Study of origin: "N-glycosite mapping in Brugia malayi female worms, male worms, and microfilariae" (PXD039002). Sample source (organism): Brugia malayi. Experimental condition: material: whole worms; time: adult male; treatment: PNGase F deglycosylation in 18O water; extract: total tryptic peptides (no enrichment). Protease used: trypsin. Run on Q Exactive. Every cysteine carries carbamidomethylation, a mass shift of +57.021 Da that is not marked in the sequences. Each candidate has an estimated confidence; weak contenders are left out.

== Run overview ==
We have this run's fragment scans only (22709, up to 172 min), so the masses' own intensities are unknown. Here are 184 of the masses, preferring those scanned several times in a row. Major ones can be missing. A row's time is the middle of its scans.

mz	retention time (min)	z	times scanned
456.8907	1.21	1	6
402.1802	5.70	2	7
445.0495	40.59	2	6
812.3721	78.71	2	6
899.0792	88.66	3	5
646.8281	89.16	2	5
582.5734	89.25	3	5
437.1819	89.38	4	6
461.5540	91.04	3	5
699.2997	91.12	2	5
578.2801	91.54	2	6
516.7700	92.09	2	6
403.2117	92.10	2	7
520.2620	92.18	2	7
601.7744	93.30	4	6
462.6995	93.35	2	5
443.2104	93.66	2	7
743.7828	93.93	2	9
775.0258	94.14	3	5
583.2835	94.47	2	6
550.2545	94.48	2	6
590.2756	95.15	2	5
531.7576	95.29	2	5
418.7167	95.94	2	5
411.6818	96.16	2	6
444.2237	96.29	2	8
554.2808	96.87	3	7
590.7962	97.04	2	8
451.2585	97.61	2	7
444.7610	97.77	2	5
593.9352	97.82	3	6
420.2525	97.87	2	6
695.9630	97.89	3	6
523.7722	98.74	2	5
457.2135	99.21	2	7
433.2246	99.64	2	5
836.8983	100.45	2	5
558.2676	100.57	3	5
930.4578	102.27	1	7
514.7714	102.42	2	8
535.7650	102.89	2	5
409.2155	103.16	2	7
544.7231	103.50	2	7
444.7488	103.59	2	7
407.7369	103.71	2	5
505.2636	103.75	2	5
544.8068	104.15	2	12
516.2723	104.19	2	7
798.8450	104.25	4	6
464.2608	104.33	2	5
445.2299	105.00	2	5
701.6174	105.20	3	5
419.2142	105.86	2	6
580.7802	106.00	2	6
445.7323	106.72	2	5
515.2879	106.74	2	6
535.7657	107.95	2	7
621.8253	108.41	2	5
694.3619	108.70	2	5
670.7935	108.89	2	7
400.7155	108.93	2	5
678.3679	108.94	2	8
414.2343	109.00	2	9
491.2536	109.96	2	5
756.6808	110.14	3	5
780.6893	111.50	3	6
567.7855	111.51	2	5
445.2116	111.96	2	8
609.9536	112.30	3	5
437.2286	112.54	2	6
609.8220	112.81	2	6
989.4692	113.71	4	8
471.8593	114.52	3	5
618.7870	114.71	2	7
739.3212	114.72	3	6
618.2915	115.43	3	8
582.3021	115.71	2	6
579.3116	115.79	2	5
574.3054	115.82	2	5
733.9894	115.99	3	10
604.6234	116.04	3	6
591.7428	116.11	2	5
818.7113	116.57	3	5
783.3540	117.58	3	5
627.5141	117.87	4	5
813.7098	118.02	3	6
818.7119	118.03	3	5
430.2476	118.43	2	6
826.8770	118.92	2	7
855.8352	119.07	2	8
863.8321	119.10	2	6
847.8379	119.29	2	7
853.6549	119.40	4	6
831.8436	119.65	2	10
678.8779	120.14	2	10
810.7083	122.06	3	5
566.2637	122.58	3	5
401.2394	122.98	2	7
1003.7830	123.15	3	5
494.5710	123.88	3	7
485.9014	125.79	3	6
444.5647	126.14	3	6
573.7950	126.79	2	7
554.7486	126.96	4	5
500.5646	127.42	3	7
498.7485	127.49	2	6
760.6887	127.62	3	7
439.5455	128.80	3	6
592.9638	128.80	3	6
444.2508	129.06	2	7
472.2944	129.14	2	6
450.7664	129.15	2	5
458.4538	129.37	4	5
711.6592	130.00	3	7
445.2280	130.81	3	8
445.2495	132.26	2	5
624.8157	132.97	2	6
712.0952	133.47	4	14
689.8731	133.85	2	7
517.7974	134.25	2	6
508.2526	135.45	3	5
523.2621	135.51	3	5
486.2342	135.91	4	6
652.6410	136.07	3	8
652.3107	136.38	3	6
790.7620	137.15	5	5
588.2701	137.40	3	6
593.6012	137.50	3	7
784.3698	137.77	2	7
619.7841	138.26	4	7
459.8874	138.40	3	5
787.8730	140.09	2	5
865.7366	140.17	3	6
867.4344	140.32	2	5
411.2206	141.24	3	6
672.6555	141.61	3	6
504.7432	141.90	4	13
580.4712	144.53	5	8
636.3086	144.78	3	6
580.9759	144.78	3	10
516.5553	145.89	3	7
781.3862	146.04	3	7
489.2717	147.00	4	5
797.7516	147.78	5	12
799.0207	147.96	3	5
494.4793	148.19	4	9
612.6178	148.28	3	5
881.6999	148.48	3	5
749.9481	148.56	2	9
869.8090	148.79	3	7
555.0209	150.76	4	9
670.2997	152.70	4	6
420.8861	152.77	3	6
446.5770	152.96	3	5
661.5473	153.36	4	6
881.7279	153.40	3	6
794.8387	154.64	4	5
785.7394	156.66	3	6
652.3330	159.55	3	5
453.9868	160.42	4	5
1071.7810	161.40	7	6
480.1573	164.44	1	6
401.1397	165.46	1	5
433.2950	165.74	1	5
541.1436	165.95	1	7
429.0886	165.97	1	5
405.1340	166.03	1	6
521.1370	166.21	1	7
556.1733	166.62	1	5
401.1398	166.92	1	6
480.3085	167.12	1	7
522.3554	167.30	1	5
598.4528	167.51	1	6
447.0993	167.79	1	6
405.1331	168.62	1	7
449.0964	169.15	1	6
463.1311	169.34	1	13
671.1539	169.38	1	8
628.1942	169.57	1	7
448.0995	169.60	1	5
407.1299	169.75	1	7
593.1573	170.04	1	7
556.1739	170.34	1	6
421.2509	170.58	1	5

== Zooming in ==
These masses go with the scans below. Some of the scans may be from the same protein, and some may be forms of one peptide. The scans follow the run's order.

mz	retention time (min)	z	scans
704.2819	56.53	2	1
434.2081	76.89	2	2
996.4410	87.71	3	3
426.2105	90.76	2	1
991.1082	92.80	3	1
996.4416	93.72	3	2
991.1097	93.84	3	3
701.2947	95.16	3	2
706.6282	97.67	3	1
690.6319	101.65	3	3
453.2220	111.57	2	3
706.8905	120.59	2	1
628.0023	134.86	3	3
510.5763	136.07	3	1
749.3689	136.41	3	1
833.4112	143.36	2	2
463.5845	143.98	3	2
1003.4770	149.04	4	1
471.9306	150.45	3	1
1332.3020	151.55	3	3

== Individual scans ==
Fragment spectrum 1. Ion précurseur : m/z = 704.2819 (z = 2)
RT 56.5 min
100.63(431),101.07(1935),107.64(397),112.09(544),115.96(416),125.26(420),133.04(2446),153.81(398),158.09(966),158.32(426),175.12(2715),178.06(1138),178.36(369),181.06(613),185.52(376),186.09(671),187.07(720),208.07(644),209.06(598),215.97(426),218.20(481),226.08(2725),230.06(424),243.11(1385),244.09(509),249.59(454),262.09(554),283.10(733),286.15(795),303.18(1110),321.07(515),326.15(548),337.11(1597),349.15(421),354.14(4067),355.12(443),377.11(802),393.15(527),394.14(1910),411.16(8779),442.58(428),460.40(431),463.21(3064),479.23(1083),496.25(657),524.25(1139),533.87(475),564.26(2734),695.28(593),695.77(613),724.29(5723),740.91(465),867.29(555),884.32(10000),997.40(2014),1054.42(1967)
Possible peptides:
1. [Gln->pyro-Glu]-QNQGLCCTCQR (very high)
Protein: Bm7894 (bma-col-137, A0A0K0JU33)
Fragment annotation: imm(Q) at 101.07 | imm(R-17) at 112.09 | imm(C(cam)) at 133.04 | y1-17 at 158.09 | y1 at 175.12 | QG internal at 186.09 | b2-18 at 208.07 | b2-17 at 209.06 | b2 at 226.08 | NQ internal at 243.11 | CT internal at 262.09 | y2-17 at 286.15 | y2 at 303.18 | CC internal at 321.07 | a3 at 326.15 | b3-17 at 337.11 | b3 at 354.14 | b4-18 at 393.15 | b4-17 at 394.14 | b4 at 411.16 | y3 at 463.21 | a5 at 496.25 | b5 at 524.25 | y4 at 564.26 | prec-18^2 at 695.28 | prec-17^2 at 695.77 | y5 at 724.29 | y6-17 at 867.29 | y6 at 884.32 | y7 at 997.40 | y8 at 1054.42

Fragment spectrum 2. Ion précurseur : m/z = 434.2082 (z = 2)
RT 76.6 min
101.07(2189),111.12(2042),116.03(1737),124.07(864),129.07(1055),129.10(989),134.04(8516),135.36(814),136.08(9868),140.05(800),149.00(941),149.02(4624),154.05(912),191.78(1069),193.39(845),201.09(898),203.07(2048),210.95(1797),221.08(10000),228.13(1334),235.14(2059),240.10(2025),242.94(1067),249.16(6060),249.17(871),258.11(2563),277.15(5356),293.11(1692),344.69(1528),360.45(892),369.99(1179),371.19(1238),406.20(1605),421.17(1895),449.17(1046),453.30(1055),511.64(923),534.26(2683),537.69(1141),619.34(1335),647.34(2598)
Possible peptides:
1. LYEQLSD (very high)
Protein: Bm3952, isoform b (Bm1_41005, A0A0H5SCA5)
Fragment annotation: imm(Q) at 101.07 | y1-18 at 116.03 | y1 at 134.04 | imm(Y) at 136.08 | y2-18 at 203.07 | y2 at 221.08 | EQ-18 internal at 240.10 | a2 at 249.16 | EQ internal at 258.11 | b2 at 277.15 | YE internal at 293.11 | EQL internal at 371.19 | b3 at 406.20 | YEQ internal at 421.17 | b4 at 534.26 | a5 at 619.34 | b5 at 647.34

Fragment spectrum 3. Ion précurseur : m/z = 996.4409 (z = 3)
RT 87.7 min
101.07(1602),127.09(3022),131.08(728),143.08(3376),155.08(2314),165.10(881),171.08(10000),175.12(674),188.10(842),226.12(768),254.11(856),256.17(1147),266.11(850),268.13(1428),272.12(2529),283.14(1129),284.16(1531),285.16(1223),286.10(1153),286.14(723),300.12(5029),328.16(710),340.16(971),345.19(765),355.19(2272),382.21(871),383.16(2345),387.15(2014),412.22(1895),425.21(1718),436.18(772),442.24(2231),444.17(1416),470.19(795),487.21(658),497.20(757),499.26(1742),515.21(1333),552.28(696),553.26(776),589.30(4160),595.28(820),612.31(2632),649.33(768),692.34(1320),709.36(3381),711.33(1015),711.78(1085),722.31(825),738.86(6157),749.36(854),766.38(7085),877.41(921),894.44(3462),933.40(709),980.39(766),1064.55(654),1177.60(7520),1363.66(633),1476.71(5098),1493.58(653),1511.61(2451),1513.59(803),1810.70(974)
Possible peptides:
1. GPQGP[Oxidation]PGDAGM[Oxidation]P[Oxidation]GTDGAP[Oxidation]GEP[Oxidation]GIQGPP[Oxidation]GPP[Oxidation]GR (moderate)
Protein: Bm7894 (bma-col-137, A0A0K0JU33), if the peptide is right
Fragment annotation: imm(Q) at 101.07 | a2 at 127.09 | GP[Oxidation]-28 internal at 143.08 | b2 at 155.08 | GP[Oxidation] internal at 171.08 | y1 at 175.12 | PQ internal at 226.12 | P[Oxidation]GT-18 internal at 254.11 | b3-17 at 266.11 | GP[Oxidation]P internal at 268.13 | P[Oxidation]GT internal at 272.12 | b3 at 283.14 | P[Oxidation]GI internal at 284.16 | P[Oxidation]GE internal at 300.12 | y3-17 at 328.16 | b4 at 340.16 | y3 at 345.19 | y7^2 at 355.19 | P[Oxidation]PGD internal at 383.16 | P[Oxidation]GTD internal at 387.15 | P[Oxidation]GIQ internal at 412.22 | y4-17 at 425.21 | b5-17 at 436.18 | y4 at 442.24 | P[Oxidation]GTDG internal at 444.17 | P[Oxidation]GEP[Oxidation]G internal at 470.19 | y5 at 499.26 | P[Oxidation]GTDGA internal at 515.21 | y12^2 at 589.30 | y6-17 at 595.28 | y6 at 612.31 | y7-17 at 692.34 | y7 at 709.36 | b8 at 722.31 | y15^2 at 738.86 | y8-17 at 749.36 | y8 at 766.38 | y9-17 at 877.41 | y9 at 894.44 | b11-64 at 933.40 | b11-17 at 980.39 | y11 at 1064.55 | y12 at 1177.60 | y14 at 1363.66 | y15 at 1476.71 | b17 at 1511.61

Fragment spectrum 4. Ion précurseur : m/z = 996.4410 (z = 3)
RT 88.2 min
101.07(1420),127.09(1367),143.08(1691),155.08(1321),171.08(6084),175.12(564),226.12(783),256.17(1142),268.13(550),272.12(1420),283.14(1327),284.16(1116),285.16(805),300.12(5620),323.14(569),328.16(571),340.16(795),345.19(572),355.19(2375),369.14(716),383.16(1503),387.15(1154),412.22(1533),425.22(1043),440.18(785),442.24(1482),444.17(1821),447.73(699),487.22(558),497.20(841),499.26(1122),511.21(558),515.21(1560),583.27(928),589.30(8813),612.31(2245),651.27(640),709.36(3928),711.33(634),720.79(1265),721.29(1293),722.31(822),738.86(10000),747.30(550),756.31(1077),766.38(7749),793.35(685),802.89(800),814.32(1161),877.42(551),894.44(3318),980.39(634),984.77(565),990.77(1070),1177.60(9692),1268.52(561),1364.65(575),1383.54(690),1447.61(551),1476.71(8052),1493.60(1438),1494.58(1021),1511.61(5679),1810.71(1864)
Possible peptides:
1. GPQGPP[Oxidation]GDAGM[Oxidation]P[Oxidation]GTDGAP[Oxidation]GEP[Oxidation]GIQGPP[Oxidation]GPP[Oxidation]GR (moderate)
Protein: Bm7894 (bma-col-137, A0A0K0JU33), if the peptide is right
Fragment annotation: imm(Q) at 101.07 | a2 at 127.09 | P[Oxidation]G-28 internal at 143.08 | b2 at 155.08 | P[Oxidation]G internal at 171.08 | y1 at 175.12 | PQ internal at 226.12 | GPP[Oxidation] internal at 268.13 | P[Oxidation]GT internal at 272.12 | b3 at 283.14 | P[Oxidation]GI internal at 284.16 | P[Oxidation]GE internal at 300.12 | b4-17 at 323.14 | y3-17 at 328.16 | b4 at 340.16 | y3 at 345.19 | y7^2 at 355.19 | PP[Oxidation]GD internal at 383.16 | P[Oxidation]GTD internal at 387.15 | P[Oxidation]GIQ internal at 412.22 | y4-17 at 425.22 | y4 at 442.24 | P[Oxidation]GTDG internal at 444.17 | y9^2 at 447.73 | y5 at 499.26 | PP[Oxidation]GDAG internal at 511.21 | P[Oxidation]GTDGA internal at 515.21 | P[Oxidation]GEP[Oxidation]GI internal at 583.27 | y12^2 at 589.30 | y6 at 612.31 | y7 at 709.36 | b8 at 722.31 | y15^2 at 738.86 | y8 at 766.38 | b9 at 793.35 | y17^2 at 802.89 | y9-17 at 877.42 | y9 at 894.44 | prec-17^3 at 990.77 | y12 at 1177.60 | b14 at 1268.52 | b15 at 1383.54 | b17-64 at 1447.61 | y15 at 1476.71 | b17-18 at 1493.60 | b17-17 at 1494.58 | b17 at 1511.61 | b20 at 1810.71

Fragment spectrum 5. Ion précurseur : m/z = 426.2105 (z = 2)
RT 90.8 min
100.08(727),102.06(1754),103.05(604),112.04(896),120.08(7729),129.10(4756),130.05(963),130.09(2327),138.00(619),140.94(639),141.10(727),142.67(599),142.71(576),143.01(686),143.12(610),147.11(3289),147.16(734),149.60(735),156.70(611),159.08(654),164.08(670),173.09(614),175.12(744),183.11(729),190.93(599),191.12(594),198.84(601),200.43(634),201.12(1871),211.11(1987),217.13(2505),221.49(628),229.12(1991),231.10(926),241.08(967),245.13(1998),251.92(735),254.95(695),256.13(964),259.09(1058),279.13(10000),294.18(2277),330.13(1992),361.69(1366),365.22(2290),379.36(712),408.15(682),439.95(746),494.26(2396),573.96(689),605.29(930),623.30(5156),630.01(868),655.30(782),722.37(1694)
Possible peptides:
1. [Acetyl]-SVEEAFK (very high)
Protein: Bm3952, isoform b (Bm1_41005, A0A0H5SCA5)
Fragment annotation: a1 at 102.06 | imm(F) at 120.08 | y1-18 at 129.10 | b1 at 130.05 | y1-17 at 130.09 | y1 at 147.11 | a2 at 201.12 | b2-18 at 211.11 | b2 at 229.12 | EE-28 internal at 231.10 | EE-18 internal at 241.08 | EE internal at 259.09 | y2 at 294.18 | EEA internal at 330.13 | y6^2 at 361.69 | y3 at 365.22 | y4 at 494.26 | y5-18 at 605.29 | y5 at 623.30 | y6 at 722.37

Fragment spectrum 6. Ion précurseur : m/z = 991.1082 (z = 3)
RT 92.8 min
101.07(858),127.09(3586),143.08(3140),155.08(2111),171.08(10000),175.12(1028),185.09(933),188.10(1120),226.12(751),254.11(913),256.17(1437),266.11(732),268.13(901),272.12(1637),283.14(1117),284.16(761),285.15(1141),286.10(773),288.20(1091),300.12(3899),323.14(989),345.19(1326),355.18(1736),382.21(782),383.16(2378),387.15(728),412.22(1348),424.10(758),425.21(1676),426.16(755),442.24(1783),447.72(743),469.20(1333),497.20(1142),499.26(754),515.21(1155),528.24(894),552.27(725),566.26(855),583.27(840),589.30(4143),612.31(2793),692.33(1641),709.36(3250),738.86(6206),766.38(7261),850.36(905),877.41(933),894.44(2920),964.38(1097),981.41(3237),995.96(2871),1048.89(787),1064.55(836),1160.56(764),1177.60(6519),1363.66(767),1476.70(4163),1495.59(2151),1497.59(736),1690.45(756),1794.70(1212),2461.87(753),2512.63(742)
Possible peptides:
1. GPQGPP[Oxidation]GDAGMP[Oxidation]GTDGAP[Oxidation]GEP[Oxidation]GIQGPP[Oxidation]GPP[Oxidation]GR (moderate)
Protein: Bm7894 (bma-col-137, A0A0K0JU33), if the peptide is right
Fragment annotation: imm(Q) at 101.07 | a2 at 127.09 | P[Oxidation]G-28 internal at 143.08 | b2 at 155.08 | P[Oxidation]G internal at 171.08 | y1 at 175.12 | AP[Oxidation] internal at 185.09 | PQ internal at 226.12 | P[Oxidation]GT-18 internal at 254.11 | b3-17 at 266.11 | GPP[Oxidation] internal at 268.13 | P[Oxidation]GT internal at 272.12 | b3 at 283.14 | P[Oxidation]GI internal at 284.16 | P[Oxidation]GD internal at 286.10 | P[Oxidation]GE internal at 300.12 | b4-17 at 323.14 | y3 at 345.19 | y7^2 at 355.18 | PP[Oxidation]GD internal at 383.16 | P[Oxidation]GTD internal at 387.15 | P[Oxidation]GIQ internal at 412.22 | y4-17 at 425.21 | y4 at 442.24 | y9^2 at 447.72 | y5 at 499.26 | P[Oxidation]GTDGA internal at 515.21 | P[Oxidation]GEP[Oxidation]GI internal at 583.27 | y12^2 at 589.30 | y6 at 612.31 | y7-17 at 692.33 | y7 at 709.36 | y15^2 at 738.86 | y8 at 766.38 | b10 at 850.36 | y9-17 at 877.41 | y9 at 894.44 | b11-17 at 964.38 | b11 at 981.41 | y21^2 at 995.96 | y11 at 1064.55 | y12-17 at 1160.56 | y12 at 1177.60 | y14 at 1363.66 | y15 at 1476.70 | b17 at 1495.59 | b20 at 1794.70

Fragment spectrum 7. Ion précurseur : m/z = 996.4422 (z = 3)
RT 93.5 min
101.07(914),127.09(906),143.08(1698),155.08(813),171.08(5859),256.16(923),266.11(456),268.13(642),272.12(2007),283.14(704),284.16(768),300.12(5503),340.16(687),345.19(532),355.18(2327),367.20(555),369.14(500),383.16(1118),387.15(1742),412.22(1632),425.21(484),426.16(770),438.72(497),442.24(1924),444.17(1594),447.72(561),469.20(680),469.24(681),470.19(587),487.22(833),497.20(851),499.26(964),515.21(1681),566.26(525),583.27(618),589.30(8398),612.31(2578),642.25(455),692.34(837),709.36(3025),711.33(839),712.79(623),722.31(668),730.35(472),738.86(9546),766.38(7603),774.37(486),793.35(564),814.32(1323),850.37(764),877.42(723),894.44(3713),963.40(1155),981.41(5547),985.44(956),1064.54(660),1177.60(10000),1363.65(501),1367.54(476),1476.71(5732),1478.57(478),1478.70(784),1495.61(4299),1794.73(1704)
Possible peptides:
1. GPQGPP[Oxidation]GDAGM[Oxidation]P[Oxidation]GTDGAP[Oxidation]GEP[Oxidation]GIQGPP[Oxidation]GPP[Oxidation]GR (moderate)
Protein: Bm7894 (bma-col-137, A0A0K0JU33), if the peptide is right
Fragment annotation: imm(Q) at 101.07 | a2 at 127.09 | P[Oxidation]G-28 internal at 143.08 | b2 at 155.08 | P[Oxidation]G internal at 171.08 | b3-17 at 266.11 | GPP[Oxidation] internal at 268.13 | P[Oxidation]GT internal at 272.12 | b3 at 283.14 | P[Oxidation]GI internal at 284.16 | P[Oxidation]GE internal at 300.12 | b4 at 340.16 | y3 at 345.19 | y7^2 at 355.18 | PP[Oxidation]GD internal at 383.16 | P[Oxidation]GTD internal at 387.15 | P[Oxidation]GIQ internal at 412.22 | y4-17 at 425.21 | y4 at 442.24 | P[Oxidation]GTDG internal at 444.17 | y9^2 at 447.72 | P[Oxidation]GIQG internal at 469.24 | P[Oxidation]GEP[Oxidation]G internal at 470.19 | y5 at 499.26 | P[Oxidation]GTDGA internal at 515.21 | P[Oxidation]GEP[Oxidation]GI internal at 583.27 | y12^2 at 589.30 | y6 at 612.31 | y7-17 at 692.34 | y7 at 709.36 | b8 at 722.31 | y15-17^2 at 730.35 | y15^2 at 738.86 | y8 at 766.38 | y16^2 at 774.37 | b9 at 793.35 | b10 at 850.37 | y9-17 at 877.42 | y9 at 894.44 | y11 at 1064.54 | y12 at 1177.60 | y14 at 1363.65 | y15 at 1476.71

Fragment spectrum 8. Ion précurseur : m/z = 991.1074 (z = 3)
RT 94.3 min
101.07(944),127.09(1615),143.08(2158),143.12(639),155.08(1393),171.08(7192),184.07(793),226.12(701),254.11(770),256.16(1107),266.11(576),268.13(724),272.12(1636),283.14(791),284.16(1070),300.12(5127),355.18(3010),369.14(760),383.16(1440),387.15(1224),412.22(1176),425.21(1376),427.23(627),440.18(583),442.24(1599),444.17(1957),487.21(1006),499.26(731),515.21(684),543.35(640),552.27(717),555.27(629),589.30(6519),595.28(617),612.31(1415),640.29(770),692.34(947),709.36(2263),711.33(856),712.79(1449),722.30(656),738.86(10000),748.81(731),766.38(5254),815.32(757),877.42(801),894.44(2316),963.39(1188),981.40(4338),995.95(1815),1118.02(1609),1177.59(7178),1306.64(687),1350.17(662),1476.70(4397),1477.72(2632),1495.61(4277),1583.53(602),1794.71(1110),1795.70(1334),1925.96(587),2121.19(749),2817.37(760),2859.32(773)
Possible peptides:
1. GPQGP[Oxidation]PGDAGMP[Oxidation]GTDGAP[Oxidation]GEP[Oxidation]GIQGPP[Oxidation]GPP[Oxidation]GR (very low)
2. GPQGPP[Oxidation]GDAGMP[Oxidation]GTDGAP[Oxidation]GEP[Oxidation]GIQGPP[Oxidation]GP[Oxidation]PGR (very low)
Localization is not certain.
Protein: Bm7894 (bma-col-137, A0A0K0JU33), if the peptide is right
Fragment annotation for the leading candidate: imm(Q) at 101.07 | a2 at 127.09 | GP[Oxidation]-28 internal at 143.08 | b2 at 155.08 | GP[Oxidation] internal at 171.08 | PQ internal at 226.12 | P[Oxidation]GT-18 internal at 254.11 | b3-17 at 266.11 | GP[Oxidation]P internal at 268.13 | P[Oxidation]GT internal at 272.12 | b3 at 283.14 | P[Oxidation]GI internal at 284.16 | P[Oxidation]GE internal at 300.12 | y7^2 at 355.18 | P[Oxidation]PGD internal at 383.16 | P[Oxidation]GTD internal at 387.15 | P[Oxidation]GIQ internal at 412.22 | y4-17 at 425.21 | y4 at 442.24 | P[Oxidation]GTDG internal at 444.17 | y5 at 499.26 | P[Oxidation]GTDGA internal at 515.21 | y12^2 at 589.30 | y6-17 at 595.28 | y6 at 612.31 | y7-17 at 692.34 | y7 at 709.36 | b8 at 722.30 | y15^2 at 738.86 | y8 at 766.38 | y9-17 at 877.42 | y9 at 894.44 | b11-18 at 963.39 | b11 at 981.40 | y21^2 at 995.95 | y12 at 1177.59 | y13 at 1306.64 | y15 at 1476.70 | b17 at 1495.61 | b20 at 1794.71 | b20 iso1 at 1795.70

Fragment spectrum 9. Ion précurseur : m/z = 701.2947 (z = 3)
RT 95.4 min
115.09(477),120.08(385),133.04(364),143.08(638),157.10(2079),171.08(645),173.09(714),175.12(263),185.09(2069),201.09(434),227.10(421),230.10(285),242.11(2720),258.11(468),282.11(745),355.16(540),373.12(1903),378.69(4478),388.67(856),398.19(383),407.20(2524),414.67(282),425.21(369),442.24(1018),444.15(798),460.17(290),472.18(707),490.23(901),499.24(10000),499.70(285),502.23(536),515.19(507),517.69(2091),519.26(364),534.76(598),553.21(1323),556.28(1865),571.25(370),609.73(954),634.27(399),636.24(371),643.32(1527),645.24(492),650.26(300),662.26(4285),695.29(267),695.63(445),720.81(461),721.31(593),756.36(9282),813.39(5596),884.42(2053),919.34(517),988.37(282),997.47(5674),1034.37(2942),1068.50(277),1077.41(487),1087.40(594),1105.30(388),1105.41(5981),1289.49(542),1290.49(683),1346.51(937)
Possible peptides:
1. FPEQCPCDAP[Oxidation]AGP[Oxidation]SGGP[Oxidation]GPR (moderate)
Protein: Bm7894 (bma-col-137, A0A0K0JU33), if the peptide is right
Fragment annotation: imm(F) at 120.08 | imm(C(cam)) at 133.04 | GP[Oxidation]-28 internal at 143.08 | AP[Oxidation]-28 internal at 157.10 | GP[Oxidation] internal at 171.08 | P[Oxidation]S-28 internal at 173.09 | y1 at 175.12 | AP[Oxidation] internal at 185.09 | P[Oxidation]S internal at 201.09 | PE internal at 227.10 | P[Oxidation]AG internal at 242.11 | EQ internal at 258.11 | PEQ internal at 355.16 | PCD internal at 373.12 | y8^2 at 378.69 | y9-18^2 at 398.19 | y9^2 at 407.20 | y4-17 at 425.21 | y4 at 442.24 | PCDA internal at 444.15 | y11-18^2 at 490.23 | y11^2 at 499.24 | b4 at 502.23 | PEQC internal at 515.19 | y12^2 at 534.76 | y6 at 556.28 | a5 at 634.27 | y7 at 643.32 | b5 at 662.26 | prec-18^3 at 695.29 | prec-17^3 at 695.63 | y15^2 at 720.81 | y15^2 iso1 at 721.31 | y8 at 756.36 | y9 at 813.39 | y10 at 884.42 | b7 at 919.34 | y11 at 997.47 | b8 at 1034.37 | y12 at 1068.50 | a9 at 1077.41 | b9-18 at 1087.40 | b9 at 1105.41 | b11 at 1289.49 | b11 iso1 at 1290.49 | b12 at 1346.51

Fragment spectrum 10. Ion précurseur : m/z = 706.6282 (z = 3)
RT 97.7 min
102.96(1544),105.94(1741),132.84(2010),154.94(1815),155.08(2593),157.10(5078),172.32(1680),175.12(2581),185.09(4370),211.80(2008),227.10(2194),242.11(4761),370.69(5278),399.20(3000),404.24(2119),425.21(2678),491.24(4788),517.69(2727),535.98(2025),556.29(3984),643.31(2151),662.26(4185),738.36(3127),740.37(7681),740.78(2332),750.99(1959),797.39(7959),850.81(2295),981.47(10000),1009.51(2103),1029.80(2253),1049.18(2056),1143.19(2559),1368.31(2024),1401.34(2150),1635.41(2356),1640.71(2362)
Possible peptides: not identified

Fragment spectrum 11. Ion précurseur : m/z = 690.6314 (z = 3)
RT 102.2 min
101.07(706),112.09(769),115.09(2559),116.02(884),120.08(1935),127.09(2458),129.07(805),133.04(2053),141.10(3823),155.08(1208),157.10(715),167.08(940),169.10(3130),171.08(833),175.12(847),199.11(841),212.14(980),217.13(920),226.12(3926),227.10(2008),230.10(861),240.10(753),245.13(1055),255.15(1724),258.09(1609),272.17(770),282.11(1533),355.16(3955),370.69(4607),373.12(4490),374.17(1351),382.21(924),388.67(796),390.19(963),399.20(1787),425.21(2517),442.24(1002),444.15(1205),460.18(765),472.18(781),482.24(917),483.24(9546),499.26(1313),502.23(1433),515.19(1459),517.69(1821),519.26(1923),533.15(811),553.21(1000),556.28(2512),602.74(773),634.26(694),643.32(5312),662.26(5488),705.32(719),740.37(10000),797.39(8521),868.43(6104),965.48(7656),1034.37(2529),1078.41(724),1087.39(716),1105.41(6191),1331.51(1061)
Possible peptides:
1. FPEQCPCDAPAGPSGGP[Oxidation]GPR (moderate)
Protein: Bm7894 (bma-col-137, A0A0K0JU33), if the peptide is right
Fragment annotation: imm(Q) at 101.07 | imm(R-17) at 112.09 | imm(F) at 120.08 | GP-28 internal at 127.09 | AG internal at 129.07 | imm(C(cam)) at 133.04 | AP-28 internal at 141.10 | GP internal at 155.08 | AP internal at 169.10 | GP[Oxidation] internal at 171.08 | y1 at 175.12 | PE-28 internal at 199.11 | a2 at 217.13 | PAG internal at 226.12 | PE internal at 227.10 | CP-28 internal at 230.10 | b2 at 245.13 | y2-17 at 255.15 | CP internal at 258.09 | y2 at 272.17 | PEQ internal at 355.16 | y8^2 at 370.69 | PCD internal at 373.12 | b3 at 374.17 | y9-18^2 at 390.19 | y9^2 at 399.20 | y4-17 at 425.21 | y4 at 442.24 | PCDA internal at 444.15 | y5-17 at 482.24 | y11^2 at 483.24 | y5 at 499.26 | b4 at 502.23 | PEQC internal at 515.19 | CPCD internal at 533.15 | y6 at 556.28 | a5 at 634.26 | y7 at 643.32 | b5 at 662.26 | y8 at 740.37 | y9 at 797.39 | y10 at 868.43 | y11 at 965.48 | b8 at 1034.37 | b9-18 at 1087.39 | b9 at 1105.41

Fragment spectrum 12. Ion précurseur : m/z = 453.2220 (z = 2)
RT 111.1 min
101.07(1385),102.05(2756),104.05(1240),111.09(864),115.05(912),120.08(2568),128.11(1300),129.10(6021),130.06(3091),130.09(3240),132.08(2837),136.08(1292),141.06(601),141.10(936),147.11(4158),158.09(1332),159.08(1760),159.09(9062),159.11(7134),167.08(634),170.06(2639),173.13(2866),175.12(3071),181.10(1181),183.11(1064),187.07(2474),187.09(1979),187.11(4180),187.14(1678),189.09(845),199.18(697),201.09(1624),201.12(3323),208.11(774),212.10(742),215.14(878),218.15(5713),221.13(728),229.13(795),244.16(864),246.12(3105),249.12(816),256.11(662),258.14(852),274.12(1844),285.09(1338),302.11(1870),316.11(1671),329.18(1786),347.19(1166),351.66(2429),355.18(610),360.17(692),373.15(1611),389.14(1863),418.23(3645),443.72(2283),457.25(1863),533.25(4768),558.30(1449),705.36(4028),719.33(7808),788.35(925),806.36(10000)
Possible peptides:
1. VSWDAEAK (very high)
Protein: Bm3952, isoform b (Bm1_41005, A0A0H5SCA5)
Fragment annotation: imm(E) at 102.05 | y1-18 at 129.10 | y1-17 at 130.09 | y1 at 147.11 | DA-28 internal at 159.08 | imm(W) at 159.09 | a2 at 159.11 | DA internal at 187.07 | b2 at 187.11 | AE internal at 201.09 | y2-17 at 201.12 | y2 at 218.15 | SW-28 internal at 246.12 | SW-18 internal at 256.11 | SW internal at 274.12 | WD internal at 302.11 | DAE internal at 316.11 | y3-18 at 329.18 | y3 at 347.19 | y6-17^2 at 351.66 | b3-18 at 355.18 | y6^2 at 360.17 | WDA internal at 373.15 | SWD internal at 389.14 | y4 at 418.23 | y5 at 533.25 | y6 at 719.33 | y7-18 at 788.35 | y7 at 806.36

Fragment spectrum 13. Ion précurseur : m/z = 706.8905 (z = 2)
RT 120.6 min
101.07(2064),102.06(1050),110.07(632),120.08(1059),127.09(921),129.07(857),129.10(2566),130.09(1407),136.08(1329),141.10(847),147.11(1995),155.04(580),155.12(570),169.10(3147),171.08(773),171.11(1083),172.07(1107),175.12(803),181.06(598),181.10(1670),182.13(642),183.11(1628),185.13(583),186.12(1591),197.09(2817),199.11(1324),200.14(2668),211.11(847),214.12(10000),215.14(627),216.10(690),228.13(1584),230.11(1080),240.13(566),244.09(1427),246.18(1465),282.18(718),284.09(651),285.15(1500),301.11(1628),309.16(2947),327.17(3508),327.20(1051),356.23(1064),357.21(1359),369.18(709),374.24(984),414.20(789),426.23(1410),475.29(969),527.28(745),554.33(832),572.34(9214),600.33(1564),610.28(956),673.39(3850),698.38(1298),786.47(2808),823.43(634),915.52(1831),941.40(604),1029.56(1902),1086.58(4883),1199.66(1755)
Possible peptides:
1. VNLGNELTPTQVK (very high)
Protein: Bm3952, isoform b (Bm1_41005, A0A0H5SCA5)
Fragment annotation: imm(Q) at 101.07 | imm(E) at 102.06 | y1-18 at 129.10 | y1-17 at 130.09 | y1 at 147.11 | LG internal at 171.11 | GN internal at 172.07 | TP-18 internal at 181.10 | a2 at 186.12 | b2-17 at 197.09 | TP internal at 199.11 | NL-28 internal at 200.14 | b2 at 214.12 | LT internal at 215.14 | NE-28 internal at 216.10 | NL internal at 228.13 | TQ internal at 230.11 | NE internal at 244.09 | y2 at 246.18 | NLG internal at 285.15 | GNE internal at 301.11 | PTQ-18 internal at 309.16 | PTQ internal at 327.17 | b3 at 327.20 | y3-18 at 356.23 | y3-17 at 357.21 | y3 at 374.24 | LGNE internal at 414.20 | PTQV internal at 426.23 | y4 at 475.29 | y5-18 at 554.33 | y5 at 572.34 | y11^2 at 600.33 | b6-17 at 610.28 | y6 at 673.39 | prec-17^2 at 698.38 | y7 at 786.47 | b8-18 at 823.43 | y8 at 915.52 | y9 at 1029.56 | y10 at 1086.58 | y11 at 1199.66

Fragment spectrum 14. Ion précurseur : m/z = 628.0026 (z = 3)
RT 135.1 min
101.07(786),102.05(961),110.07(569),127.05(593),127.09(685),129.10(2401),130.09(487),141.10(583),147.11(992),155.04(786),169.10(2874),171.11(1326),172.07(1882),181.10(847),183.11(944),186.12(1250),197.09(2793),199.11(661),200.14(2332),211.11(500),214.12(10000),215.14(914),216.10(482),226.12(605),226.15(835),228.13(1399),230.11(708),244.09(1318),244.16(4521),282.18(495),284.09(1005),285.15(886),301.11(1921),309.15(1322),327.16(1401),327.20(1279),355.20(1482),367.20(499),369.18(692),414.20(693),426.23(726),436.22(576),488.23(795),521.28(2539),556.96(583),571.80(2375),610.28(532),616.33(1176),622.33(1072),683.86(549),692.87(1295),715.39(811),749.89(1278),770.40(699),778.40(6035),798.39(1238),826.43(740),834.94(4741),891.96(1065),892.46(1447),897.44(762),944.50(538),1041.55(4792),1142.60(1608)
Against scan 13, the neutral mass is about 469.22 Da heavier. Shared peaks include scan 13's b2, b3 and y1. Shifted by that mass, divided by the ion's charge: that scan's y2 to 715.39 (y6 here), y4 to 944.50 (y8 here), y5 to 1041.55 (y9 here), y6 to 1142.60 (y10 here), y11^2 to 834.94 (y15^2 here).
Possible peptides:
1. VNLGNELTPTQVKDEPK (very high)
Protein: Bm3952, isoform b (Bm1_41005, A0A0H5SCA5)
Fragment annotation: imm(Q) at 101.07 | imm(E) at 102.05 | y1-18 at 129.10 | y1-17 at 130.09 | y1 at 147.11 | LG internal at 171.11 | GN internal at 172.07 | TP-18 internal at 181.10 | a2 at 186.12 | b2-17 at 197.09 | TP internal at 199.11 | NL-28 internal at 200.14 | b2 at 214.12 | LT internal at 215.14 | NE-28 internal at 216.10 | y2-18 at 226.15 | NL internal at 228.13 | TQ internal at 230.11 | NE internal at 244.09 | y2 at 244.16 | NLG internal at 285.15 | GNE internal at 301.11 | PTQ-18 internal at 309.15 | PTQ internal at 327.16 | b3 at 327.20 | y3-18 at 355.20 | b4-17 at 367.20 | LGNE internal at 414.20 | PTQV internal at 426.23 | y4 at 488.23 | y9^2 at 521.28 | y15^3 at 556.96 | y10^2 at 571.80 | b6-17 at 610.28 | y5 at 616.33 | prec-17^3 at 622.33 | y12-18^2 at 683.86 | y12^2 at 692.87 | y6 at 715.39 | y13^2 at 749.89 | y14^2 at 778.40 | y7-17 at 826.43 | y15^2 at 834.94 | y16^2 at 891.96 | y16^2 iso1 at 892.46 | y8 at 944.50 | y9 at 1041.55 | y10 at 1142.60

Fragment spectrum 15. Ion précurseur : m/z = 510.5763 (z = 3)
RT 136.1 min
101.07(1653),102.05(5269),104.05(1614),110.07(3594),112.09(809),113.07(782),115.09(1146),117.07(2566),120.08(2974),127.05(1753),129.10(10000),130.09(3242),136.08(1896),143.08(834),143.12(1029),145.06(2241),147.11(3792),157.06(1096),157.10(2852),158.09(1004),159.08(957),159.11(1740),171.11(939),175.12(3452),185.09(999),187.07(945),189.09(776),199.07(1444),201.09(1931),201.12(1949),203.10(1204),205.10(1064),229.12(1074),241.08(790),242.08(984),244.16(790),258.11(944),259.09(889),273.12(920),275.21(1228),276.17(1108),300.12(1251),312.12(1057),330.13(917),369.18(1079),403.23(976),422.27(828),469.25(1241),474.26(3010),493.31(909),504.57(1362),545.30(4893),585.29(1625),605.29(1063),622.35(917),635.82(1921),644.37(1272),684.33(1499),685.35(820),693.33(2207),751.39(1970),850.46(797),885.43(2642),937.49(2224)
Possible peptides:
1. GSDTTMSVEEAFKK (very high)
Protein: Bm3952, isoform b (Bm1_41005, A0A0H5SCA5)
Fragment annotation: imm(E) at 102.05 | imm(M) at 104.05 | a2 at 117.07 | imm(F) at 120.08 | b2-18 at 127.05 | y1-18 at 129.10 | y1-17 at 130.09 | b2 at 145.06 | y1 at 147.11 | b3-18 at 242.08 | y2 at 275.21 | EEA-18 internal at 312.12 | EEA internal at 330.13 | y3 at 422.27 | y8^2 at 469.25 | y4 at 493.31 | prec-18^3 at 504.57 | y10^2 at 585.29 | y5 at 622.35 | y11^2 at 635.82 | y12-18^2 at 684.33 | y12^2 at 693.33 | y6 at 751.39 | y7 at 850.46 | y8 at 937.49

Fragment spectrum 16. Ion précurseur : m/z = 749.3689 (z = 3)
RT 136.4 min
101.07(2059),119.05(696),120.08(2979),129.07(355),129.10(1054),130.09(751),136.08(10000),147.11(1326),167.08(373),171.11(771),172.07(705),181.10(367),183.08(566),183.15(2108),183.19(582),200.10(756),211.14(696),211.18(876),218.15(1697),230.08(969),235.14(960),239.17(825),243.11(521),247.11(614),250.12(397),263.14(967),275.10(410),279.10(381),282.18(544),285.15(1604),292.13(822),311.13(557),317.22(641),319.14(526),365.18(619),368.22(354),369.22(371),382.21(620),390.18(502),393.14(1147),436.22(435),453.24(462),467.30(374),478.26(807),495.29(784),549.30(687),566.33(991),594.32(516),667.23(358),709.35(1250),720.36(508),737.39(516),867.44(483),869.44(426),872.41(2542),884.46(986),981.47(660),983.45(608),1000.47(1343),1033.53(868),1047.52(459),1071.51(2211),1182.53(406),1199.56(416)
Possible peptides:
1. LGNPIAGNFYQAQYDNYVAK (very high)
Protein: Bm3952, isoform b (Bm1_41005, A0A0H5SCA5)
Fragment annotation: imm(Q) at 101.07 | imm(F) at 120.08 | AG internal at 129.07 | y1-18 at 129.10 | y1-17 at 130.09 | imm(Y) at 136.08 | y1 at 147.11 | b2 at 171.11 | GN internal at 172.07 | PI-28 internal at 183.15 | QA internal at 200.10 | PI internal at 211.14 | y2 at 218.15 | DN internal at 230.08 | YV-28 internal at 235.14 | AGN internal at 243.11 | YV internal at 263.14 | YD internal at 279.10 | PIA internal at 282.18 | b3 at 285.15 | YQ internal at 292.13 | y3 at 317.22 | GNF internal at 319.14 | b4-17 at 365.18 | b4 at 382.21 | AGNF internal at 390.18 | YDN internal at 393.14 | PIAGN internal at 453.24 | a5 at 467.30 | b5-17 at 478.26 | b5 at 495.29 | b6-17 at 549.30 | b6 at 566.33 | y5 at 594.32 | y6 at 709.35 | b8-17 at 720.36 | b8 at 737.39 | b9-17 at 867.44 | y7 at 872.41 | b9 at 884.46 | y17^2 at 981.47 | y8-17 at 983.45 | y8 at 1000.47 | b10 at 1047.52 | y9 at 1071.51 | y10-17 at 1182.53 | y10 at 1199.56

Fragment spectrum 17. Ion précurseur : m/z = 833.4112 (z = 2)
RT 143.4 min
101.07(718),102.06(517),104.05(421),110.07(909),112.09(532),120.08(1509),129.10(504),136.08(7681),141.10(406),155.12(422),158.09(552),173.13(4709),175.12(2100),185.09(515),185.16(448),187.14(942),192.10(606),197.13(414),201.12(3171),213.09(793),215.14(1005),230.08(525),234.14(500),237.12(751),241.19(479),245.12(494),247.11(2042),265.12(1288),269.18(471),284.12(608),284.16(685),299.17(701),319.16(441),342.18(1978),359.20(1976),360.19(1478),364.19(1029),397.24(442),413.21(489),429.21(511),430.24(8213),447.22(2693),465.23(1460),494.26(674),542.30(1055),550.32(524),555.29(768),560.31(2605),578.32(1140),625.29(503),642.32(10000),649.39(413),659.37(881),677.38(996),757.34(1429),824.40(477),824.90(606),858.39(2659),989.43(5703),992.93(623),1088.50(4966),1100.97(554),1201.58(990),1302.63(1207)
Possible peptides:
1. SLYTLVMTDPDAPSR (very high)
Protein: Bm3952, isoform b (Bm1_41005, A0A0H5SCA5)
Fragment annotation: imm(M) at 104.05 | imm(R-17) at 112.09 | imm(Y) at 136.08 | y1-17 at 158.09 | a2 at 173.13 | y1 at 175.12 | PS internal at 185.09 | TL-28 internal at 187.14 | TL-18 internal at 197.13 | b2 at 201.12 | DP internal at 213.09 | TL internal at 215.14 | YT-28 internal at 237.12 | y2-17 at 245.12 | YT-18 internal at 247.11 | YT internal at 265.12 | PDA internal at 284.12 | y3-17 at 342.18 | y3 at 359.20 | b3 at 364.19 | y4-17 at 413.21 | y4 at 430.24 | b4-18 at 447.22 | b4 at 465.23 | a5 at 550.32 | b5-18 at 560.31 | b5 at 578.32 | y6-17 at 625.29 | y6 at 642.32 | a6 at 649.39 | b6-18 at 659.37 | b6 at 677.38 | y7 at 757.34 | prec-18^2 at 824.40 | prec-17^2 at 824.90 | y8 at 858.39 | y9 at 989.43 | y10 at 1088.50 | y11 at 1201.58 | y12 at 1302.63

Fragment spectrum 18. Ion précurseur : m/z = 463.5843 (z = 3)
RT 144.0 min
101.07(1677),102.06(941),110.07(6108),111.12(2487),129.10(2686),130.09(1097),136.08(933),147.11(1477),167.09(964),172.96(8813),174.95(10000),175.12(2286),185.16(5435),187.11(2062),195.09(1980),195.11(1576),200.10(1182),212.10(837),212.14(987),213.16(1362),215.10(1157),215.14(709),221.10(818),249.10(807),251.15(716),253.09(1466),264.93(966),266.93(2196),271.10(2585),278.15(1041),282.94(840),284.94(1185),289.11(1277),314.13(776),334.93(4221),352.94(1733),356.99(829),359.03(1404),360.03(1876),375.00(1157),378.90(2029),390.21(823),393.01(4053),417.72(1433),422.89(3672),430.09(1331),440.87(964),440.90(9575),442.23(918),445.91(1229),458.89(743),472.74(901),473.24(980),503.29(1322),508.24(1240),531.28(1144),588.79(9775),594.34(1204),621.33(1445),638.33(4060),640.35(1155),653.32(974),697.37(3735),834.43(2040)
Possible peptides:
1. IVDVQHGHLTNR (very high)
Protein: Bm3952, isoform b (Bm1_41005, A0A0H5SCA5)
Fragment annotation: imm(Q) at 101.07 | imm(H) at 110.07 | y1 at 175.12 | a2 at 185.16 | b2 at 213.16 | y3 at 390.21 | y7^2 at 417.72 | VDVQ internal at 442.23 | y8-18^2 at 472.74 | y8-17^2 at 473.24 | y4 at 503.29 | y9^2 at 531.28 | y10^2 at 588.79 | y11^2 at 638.33 | y5 at 640.35 | y6 at 697.37 | y7 at 834.43

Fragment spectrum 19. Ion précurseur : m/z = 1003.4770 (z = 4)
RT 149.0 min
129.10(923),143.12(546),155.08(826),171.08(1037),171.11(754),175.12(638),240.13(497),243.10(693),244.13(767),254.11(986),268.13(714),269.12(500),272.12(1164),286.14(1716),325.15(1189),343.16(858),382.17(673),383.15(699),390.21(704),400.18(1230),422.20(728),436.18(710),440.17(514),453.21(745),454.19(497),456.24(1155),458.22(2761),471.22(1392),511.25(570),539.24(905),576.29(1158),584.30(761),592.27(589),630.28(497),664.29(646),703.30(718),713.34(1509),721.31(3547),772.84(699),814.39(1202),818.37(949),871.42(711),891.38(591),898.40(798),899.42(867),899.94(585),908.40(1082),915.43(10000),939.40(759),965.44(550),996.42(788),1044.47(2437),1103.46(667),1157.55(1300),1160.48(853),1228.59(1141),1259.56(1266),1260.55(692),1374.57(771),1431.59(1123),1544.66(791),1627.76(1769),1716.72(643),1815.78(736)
Possible peptides:
1. GP[Oxidation]PGPP[Oxidation]GEP[Oxidation]GPDGVDGIDGVIGDIGLP[Oxidation]GTQAIEPP[Oxidation]EWSQR (moderate)
2. GPP[Oxidation]GPP[Oxidation]GEPGP[Oxidation]DGVDGIDGVIGDIGLP[Oxidation]GTQAIEPP[Oxidation]EWSQR (very low)
Localization is not certain.
Protein: Bm7894 (bma-col-137, A0A0K0JU33), if the peptide is right
Fragment annotation for the leading candidate: GI-28 internal at 143.12 | PG internal at 155.08 | b2 at 171.08 | GI internal at 171.11 | y1 at 175.12 | a3 at 240.13 | EP[Oxidation] internal at 243.10 | b3 at 268.13 | DGV internal at 272.12 | DGI internal at 286.14 | b4 at 325.15 | GIDG internal at 343.16 | P[Oxidation]GPD internal at 383.15 | y3 at 390.21 | P[Oxidation]GTQ internal at 400.18 | b5 at 422.20 | P[Oxidation]GPDG internal at 440.17 | y7^2 at 458.22 | P[Oxidation]GTQA internal at 471.22 | P[Oxidation]GPDGV internal at 539.24 | y4 at 576.29 | P[Oxidation]GTQAI internal at 584.30 | b7 at 592.27 | b8-18 at 703.30 | b8 at 721.31 | y14^2 at 814.39 | y6 at 818.37 | b10 at 891.38 | y7-17 at 898.40 | y7 at 915.43 | y8 at 1044.47 | b12 at 1103.46 | y9 at 1157.55 | b13 at 1160.48 | y10 at 1228.59 | b14 at 1259.56 | b15 at 1374.57 | b16 at 1431.59 | b17 at 1544.66 | y14 at 1627.76 | b19 at 1716.72 | b20 at 1815.78

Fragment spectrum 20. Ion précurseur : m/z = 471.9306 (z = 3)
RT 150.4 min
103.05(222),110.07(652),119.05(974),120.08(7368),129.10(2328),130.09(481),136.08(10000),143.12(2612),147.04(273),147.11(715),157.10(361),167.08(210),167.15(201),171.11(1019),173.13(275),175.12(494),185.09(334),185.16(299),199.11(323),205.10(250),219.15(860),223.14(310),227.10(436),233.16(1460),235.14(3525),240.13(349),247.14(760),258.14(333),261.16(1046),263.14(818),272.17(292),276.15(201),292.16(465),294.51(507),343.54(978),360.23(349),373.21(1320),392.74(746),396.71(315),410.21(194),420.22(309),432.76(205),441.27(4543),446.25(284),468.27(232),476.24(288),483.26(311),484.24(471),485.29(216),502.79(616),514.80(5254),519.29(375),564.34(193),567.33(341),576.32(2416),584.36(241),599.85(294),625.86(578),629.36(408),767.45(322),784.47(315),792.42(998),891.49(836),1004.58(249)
Possible peptides:
1. YVFLVYKQPEK (very high)
Protein: Bm3952, isoform b (Bm1_41005, A0A0H5SCA5)
Fragment annotation: imm(F) at 120.08 | y1-18 at 129.10 | y1-17 at 130.09 | imm(Y) at 136.08 | y1 at 147.11 | PE-28 internal at 199.11 | VF-28 internal at 219.15 | PE internal at 227.10 | FL-28 internal at 233.16 | a2 at 235.14 | VF internal at 247.14 | y2-18 at 258.14 | FL internal at 261.16 | b2 at 263.14 | y2 at 276.15 | YK internal at 292.16 | VFL internal at 360.23 | y3 at 373.21 | y6^2 at 396.71 | b3 at 410.21 | YKQ internal at 420.22 | y7^2 at 446.25 | y4-18 at 483.26 | y4-17 at 484.24 | y8^2 at 502.79 | VYKQ internal at 519.29 | y9^2 at 576.32 | y10^2 at 625.86 | y5 at 629.36 | y6 at 792.42 | y7 at 891.49 | y8 at 1004.58

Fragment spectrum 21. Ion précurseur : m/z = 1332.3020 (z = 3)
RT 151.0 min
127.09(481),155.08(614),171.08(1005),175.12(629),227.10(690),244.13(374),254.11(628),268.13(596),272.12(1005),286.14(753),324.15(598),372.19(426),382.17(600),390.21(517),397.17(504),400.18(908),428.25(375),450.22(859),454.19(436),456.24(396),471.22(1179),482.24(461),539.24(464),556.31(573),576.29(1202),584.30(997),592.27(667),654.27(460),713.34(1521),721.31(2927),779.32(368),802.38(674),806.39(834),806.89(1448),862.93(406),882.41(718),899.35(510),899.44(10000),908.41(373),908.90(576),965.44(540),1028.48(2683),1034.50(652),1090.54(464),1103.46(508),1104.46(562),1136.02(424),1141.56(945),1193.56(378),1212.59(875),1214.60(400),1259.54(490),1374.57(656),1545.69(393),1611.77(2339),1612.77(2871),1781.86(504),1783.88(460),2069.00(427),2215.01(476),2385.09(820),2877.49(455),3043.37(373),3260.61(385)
Possible peptides:
1. GP[Oxidation]PGPP[Oxidation]GEP[Oxidation]GPDGVDGIDGVIGDIGLP[Oxidation]GTQAIEPPEWSQR (very low)
2. GPP[Oxidation]GP[Oxidation]PGEP[Oxidation]GPDGVDGIDGVIGDIGLP[Oxidation]GTQAIEPPEWSQR (very low)
Localization is not certain.
Protein: Bm7894 (bma-col-137, A0A0K0JU33), if the peptide is right
Fragment annotation for the leading candidate: PG-28 internal at 127.09 | PG internal at 155.08 | b2 at 171.08 | y1 at 175.12 | EP internal at 227.10 | b3 at 268.13 | DGV internal at 272.12 | DGI internal at 286.14 | EPP internal at 324.15 | y3 at 390.21 | PP[Oxidation]GE internal at 397.17 | P[Oxidation]GTQ internal at 400.18 | y7^2 at 450.22 | P[Oxidation]GTQA internal at 471.22 | P[Oxidation]GPDGV internal at 539.24 | y4 at 576.29 | P[Oxidation]GTQAI internal at 584.30 | b7 at 592.27 | b8 at 721.31 | y6 at 802.38 | y14^2 at 806.39 | y14^2 iso1 at 806.89 | y15^2 at 862.93 | y7-17 at 882.41 | y7 at 899.44 | y8 at 1028.48 | y20^2 at 1090.54 | b12 at 1103.46 | b12 iso1 at 1104.46 | y9 at 1141.56 | y10 at 1212.59 | b14 at 1259.54 | b15 at 1374.57 | y14 at 1611.77 | y14 iso1 at 1612.77 | y16 at 1781.86

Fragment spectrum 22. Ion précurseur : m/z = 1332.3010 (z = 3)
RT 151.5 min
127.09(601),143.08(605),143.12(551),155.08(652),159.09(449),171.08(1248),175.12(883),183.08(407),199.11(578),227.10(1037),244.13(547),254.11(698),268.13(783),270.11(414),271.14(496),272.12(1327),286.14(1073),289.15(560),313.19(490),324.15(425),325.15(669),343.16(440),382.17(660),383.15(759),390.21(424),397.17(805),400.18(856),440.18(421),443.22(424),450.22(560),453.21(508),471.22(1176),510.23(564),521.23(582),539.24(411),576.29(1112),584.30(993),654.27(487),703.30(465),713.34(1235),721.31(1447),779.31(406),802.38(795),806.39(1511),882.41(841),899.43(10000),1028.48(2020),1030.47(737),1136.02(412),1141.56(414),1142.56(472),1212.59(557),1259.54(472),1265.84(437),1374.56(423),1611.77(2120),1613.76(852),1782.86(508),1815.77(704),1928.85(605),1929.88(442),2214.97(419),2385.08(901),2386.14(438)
Possible peptides:
1. GPP[Oxidation]GPP[Oxidation]GEP[Oxidation]GPDGVDGIDGVIGDIGLP[Oxidation]GTQAIEPPEWSQR (very low)
Protein: Bm7894 (bma-col-137, A0A0K0JU33), if the peptide is right
Fragment annotation: a2 at 127.09 | P[Oxidation]G-28 internal at 143.08 | b2 at 155.08 | imm(W) at 159.09 | P[Oxidation]G internal at 171.08 | y1 at 175.12 | EP-28 internal at 199.11 | EP internal at 227.10 | b3 at 268.13 | GPD internal at 270.11 | DGV internal at 272.12 | DGI internal at 286.14 | QAI internal at 313.19 | EPP internal at 324.15 | b4 at 325.15 | GIDG internal at 343.16 | P[Oxidation]GPD internal at 383.15 | y3 at 390.21 | PP[Oxidation]GE internal at 397.17 | P[Oxidation]GTQ internal at 400.18 | P[Oxidation]GPDG internal at 440.18 | y7^2 at 450.22 | P[Oxidation]GTQA internal at 471.22 | PPEW internal at 510.23 | P[Oxidation]GPDGV internal at 539.24 | y4 at 576.29 | P[Oxidation]GTQAI internal at 584.30 | b8-18 at 703.30 | b8 at 721.31 | y6 at 802.38 | y14^2 at 806.39 | y7-17 at 882.41 | y7 at 899.43 | y8 at 1028.48 | y9 at 1141.56 | y9 iso1 at 1142.56 | y10 at 1212.59 | b14 at 1259.54 | b15 at 1374.56 | y14 at 1611.77 | b20 at 1815.77

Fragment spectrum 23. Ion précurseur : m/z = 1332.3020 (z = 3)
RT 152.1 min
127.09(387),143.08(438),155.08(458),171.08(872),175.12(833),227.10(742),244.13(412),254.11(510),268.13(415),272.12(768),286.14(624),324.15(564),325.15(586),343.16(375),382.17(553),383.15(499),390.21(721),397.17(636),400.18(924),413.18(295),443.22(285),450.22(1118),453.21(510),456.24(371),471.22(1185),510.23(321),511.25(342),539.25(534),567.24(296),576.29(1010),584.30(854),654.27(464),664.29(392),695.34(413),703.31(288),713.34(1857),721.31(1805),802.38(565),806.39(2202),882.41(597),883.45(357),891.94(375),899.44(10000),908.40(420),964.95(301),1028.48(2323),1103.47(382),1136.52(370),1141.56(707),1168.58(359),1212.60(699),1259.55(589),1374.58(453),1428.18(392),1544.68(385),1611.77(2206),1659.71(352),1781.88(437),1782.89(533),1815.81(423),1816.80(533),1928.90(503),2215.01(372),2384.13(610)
Possible peptides:
1. GPP[Oxidation]GPP[Oxidation]GEP[Oxidation]GPDGVDGIDGVIGDIGLP[Oxidation]GTQAIEPPEWSQR (moderate)
Protein: Bm7894 (bma-col-137, A0A0K0JU33), if the peptide is right
Fragment annotation: a2 at 127.09 | P[Oxidation]G-28 internal at 143.08 | b2 at 155.08 | P[Oxidation]G internal at 171.08 | y1 at 175.12 | EP internal at 227.10 | b3 at 268.13 | DGV internal at 272.12 | DGI internal at 286.14 | EPP internal at 324.15 | b4 at 325.15 | GIDG internal at 343.16 | P[Oxidation]GPD internal at 383.15 | y3 at 390.21 | PP[Oxidation]GE internal at 397.17 | P[Oxidation]GTQ internal at 400.18 | PEW internal at 413.18 | y7^2 at 450.22 | P[Oxidation]GTQA internal at 471.22 | PPEW internal at 510.23 | P[Oxidation]GPDGV internal at 539.25 | P[Oxidation]GPP[Oxidation]GE internal at 567.24 | y4 at 576.29 | P[Oxidation]GTQAI internal at 584.30 | b8-18 at 703.31 | b8 at 721.31 | y6 at 802.38 | y14^2 at 806.39 | y7-17 at 882.41 | y7 at 899.44 | y8 at 1028.48 | b12 at 1103.47 | y9 at 1141.56 | y10 at 1212.60 | b14 at 1259.55 | b15 at 1374.58 | b17 at 1544.68 | y14 at 1611.77 | b18 at 1659.71 | y16 at 1781.88 | y16 iso1 at 1782.89 | b20 at 1815.81 | b20 iso1 at 1816.80 | b21 at 1928.90 | b26 at 2384.13

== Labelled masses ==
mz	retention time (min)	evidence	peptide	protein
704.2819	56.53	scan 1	[Gln->pyro-Glu]-QNQGLCCTCQR	bma-col-137
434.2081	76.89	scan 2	LYEQLSD	Bm3952, isoform b (A0A0H5SCA5)
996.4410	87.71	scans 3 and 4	GPQGP[Oxidation]PGDAGM[Oxidation]P[Oxidation]GTDGAP[Oxidation]GEP[Oxidation]GIQGPP[Oxidation]GPP[Oxidation]GR (uncertain)	bma-col-137, if the peptide is right
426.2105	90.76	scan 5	[Acetyl]-SVEEAFK	Bm3952, isoform b (A0A0H5SCA5)
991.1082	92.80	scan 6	GPQGPP[Oxidation]GDAGMP[Oxidation]GTDGAP[Oxidation]GEP[Oxidation]GIQGPP[Oxidation]GPP[Oxidation]GR (uncertain)	bma-col-137, if the peptide is right
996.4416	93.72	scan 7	GPQGPP[Oxidation]GDAGM[Oxidation]P[Oxidation]GTDGAP[Oxidation]GEP[Oxidation]GIQGPP[Oxidation]GPP[Oxidation]GR (uncertain)	bma-col-137, if the peptide is right
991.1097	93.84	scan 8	GPQGP[Oxidation]PGDAGMP[Oxidation]GTDGAP[Oxidation]GEP[Oxidation]GIQGPP[Oxidation]GPP[Oxidation]GR (only a guess)	bma-col-137, if the peptide is right
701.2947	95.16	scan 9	FPEQCPCDAP[Oxidation]AGP[Oxidation]SGGP[Oxidation]GPR (uncertain)	bma-col-137, if the peptide is right
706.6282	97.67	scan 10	not assigned	-
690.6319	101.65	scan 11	FPEQCPCDAPAGPSGGP[Oxidation]GPR (uncertain)	bma-col-137, if the peptide is right
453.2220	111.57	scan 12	VSWDAEAK	Bm3952, isoform b (A0A0H5SCA5)
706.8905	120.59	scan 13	VNLGNELTPTQVK	Bm3952, isoform b (A0A0H5SCA5)
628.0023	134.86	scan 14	VNLGNELTPTQVKDEPK	Bm3952, isoform b (A0A0H5SCA5)
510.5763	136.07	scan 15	GSDTTMSVEEAFKK	Bm3952, isoform b (A0A0H5SCA5)
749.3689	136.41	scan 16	LGNPIAGNFYQAQYDNYVAK	Bm3952, isoform b (A0A0H5SCA5)
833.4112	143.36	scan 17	SLYTLVMTDPDAPSR	Bm3952, isoform b (A0A0H5SCA5)
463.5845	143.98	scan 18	IVDVQHGHLTNR	Bm3952, isoform b (A0A0H5SCA5)
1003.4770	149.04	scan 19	GP[Oxidation]PGPP[Oxidation]GEP[Oxidation]GPDGVDGIDGVIGDIGLP[Oxidation]GTQAIEPP[Oxidation]EWSQR (uncertain)	bma-col-137, if the peptide is right
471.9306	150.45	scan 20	YVFLVYKQPEK	Bm3952, isoform b (A0A0H5SCA5)
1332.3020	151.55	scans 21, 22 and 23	GPP[Oxidation]GPP[Oxidation]GEP[Oxidation]GPDGVDGIDGVIGDIGLP[Oxidation]GTQAIEPPEWSQR (uncertain)	bma-col-137, if the peptide is right

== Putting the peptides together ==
- Scans 2, 5, 12, 13, 14, 15, 16, 17, 18 and 20: 10 peptides of Bm3952, isoform b (Bm1_41005, A0A0H5SCA5). These scans cover residues 41-54, 80-119, 163-185 and 204-230 of its 230 residues.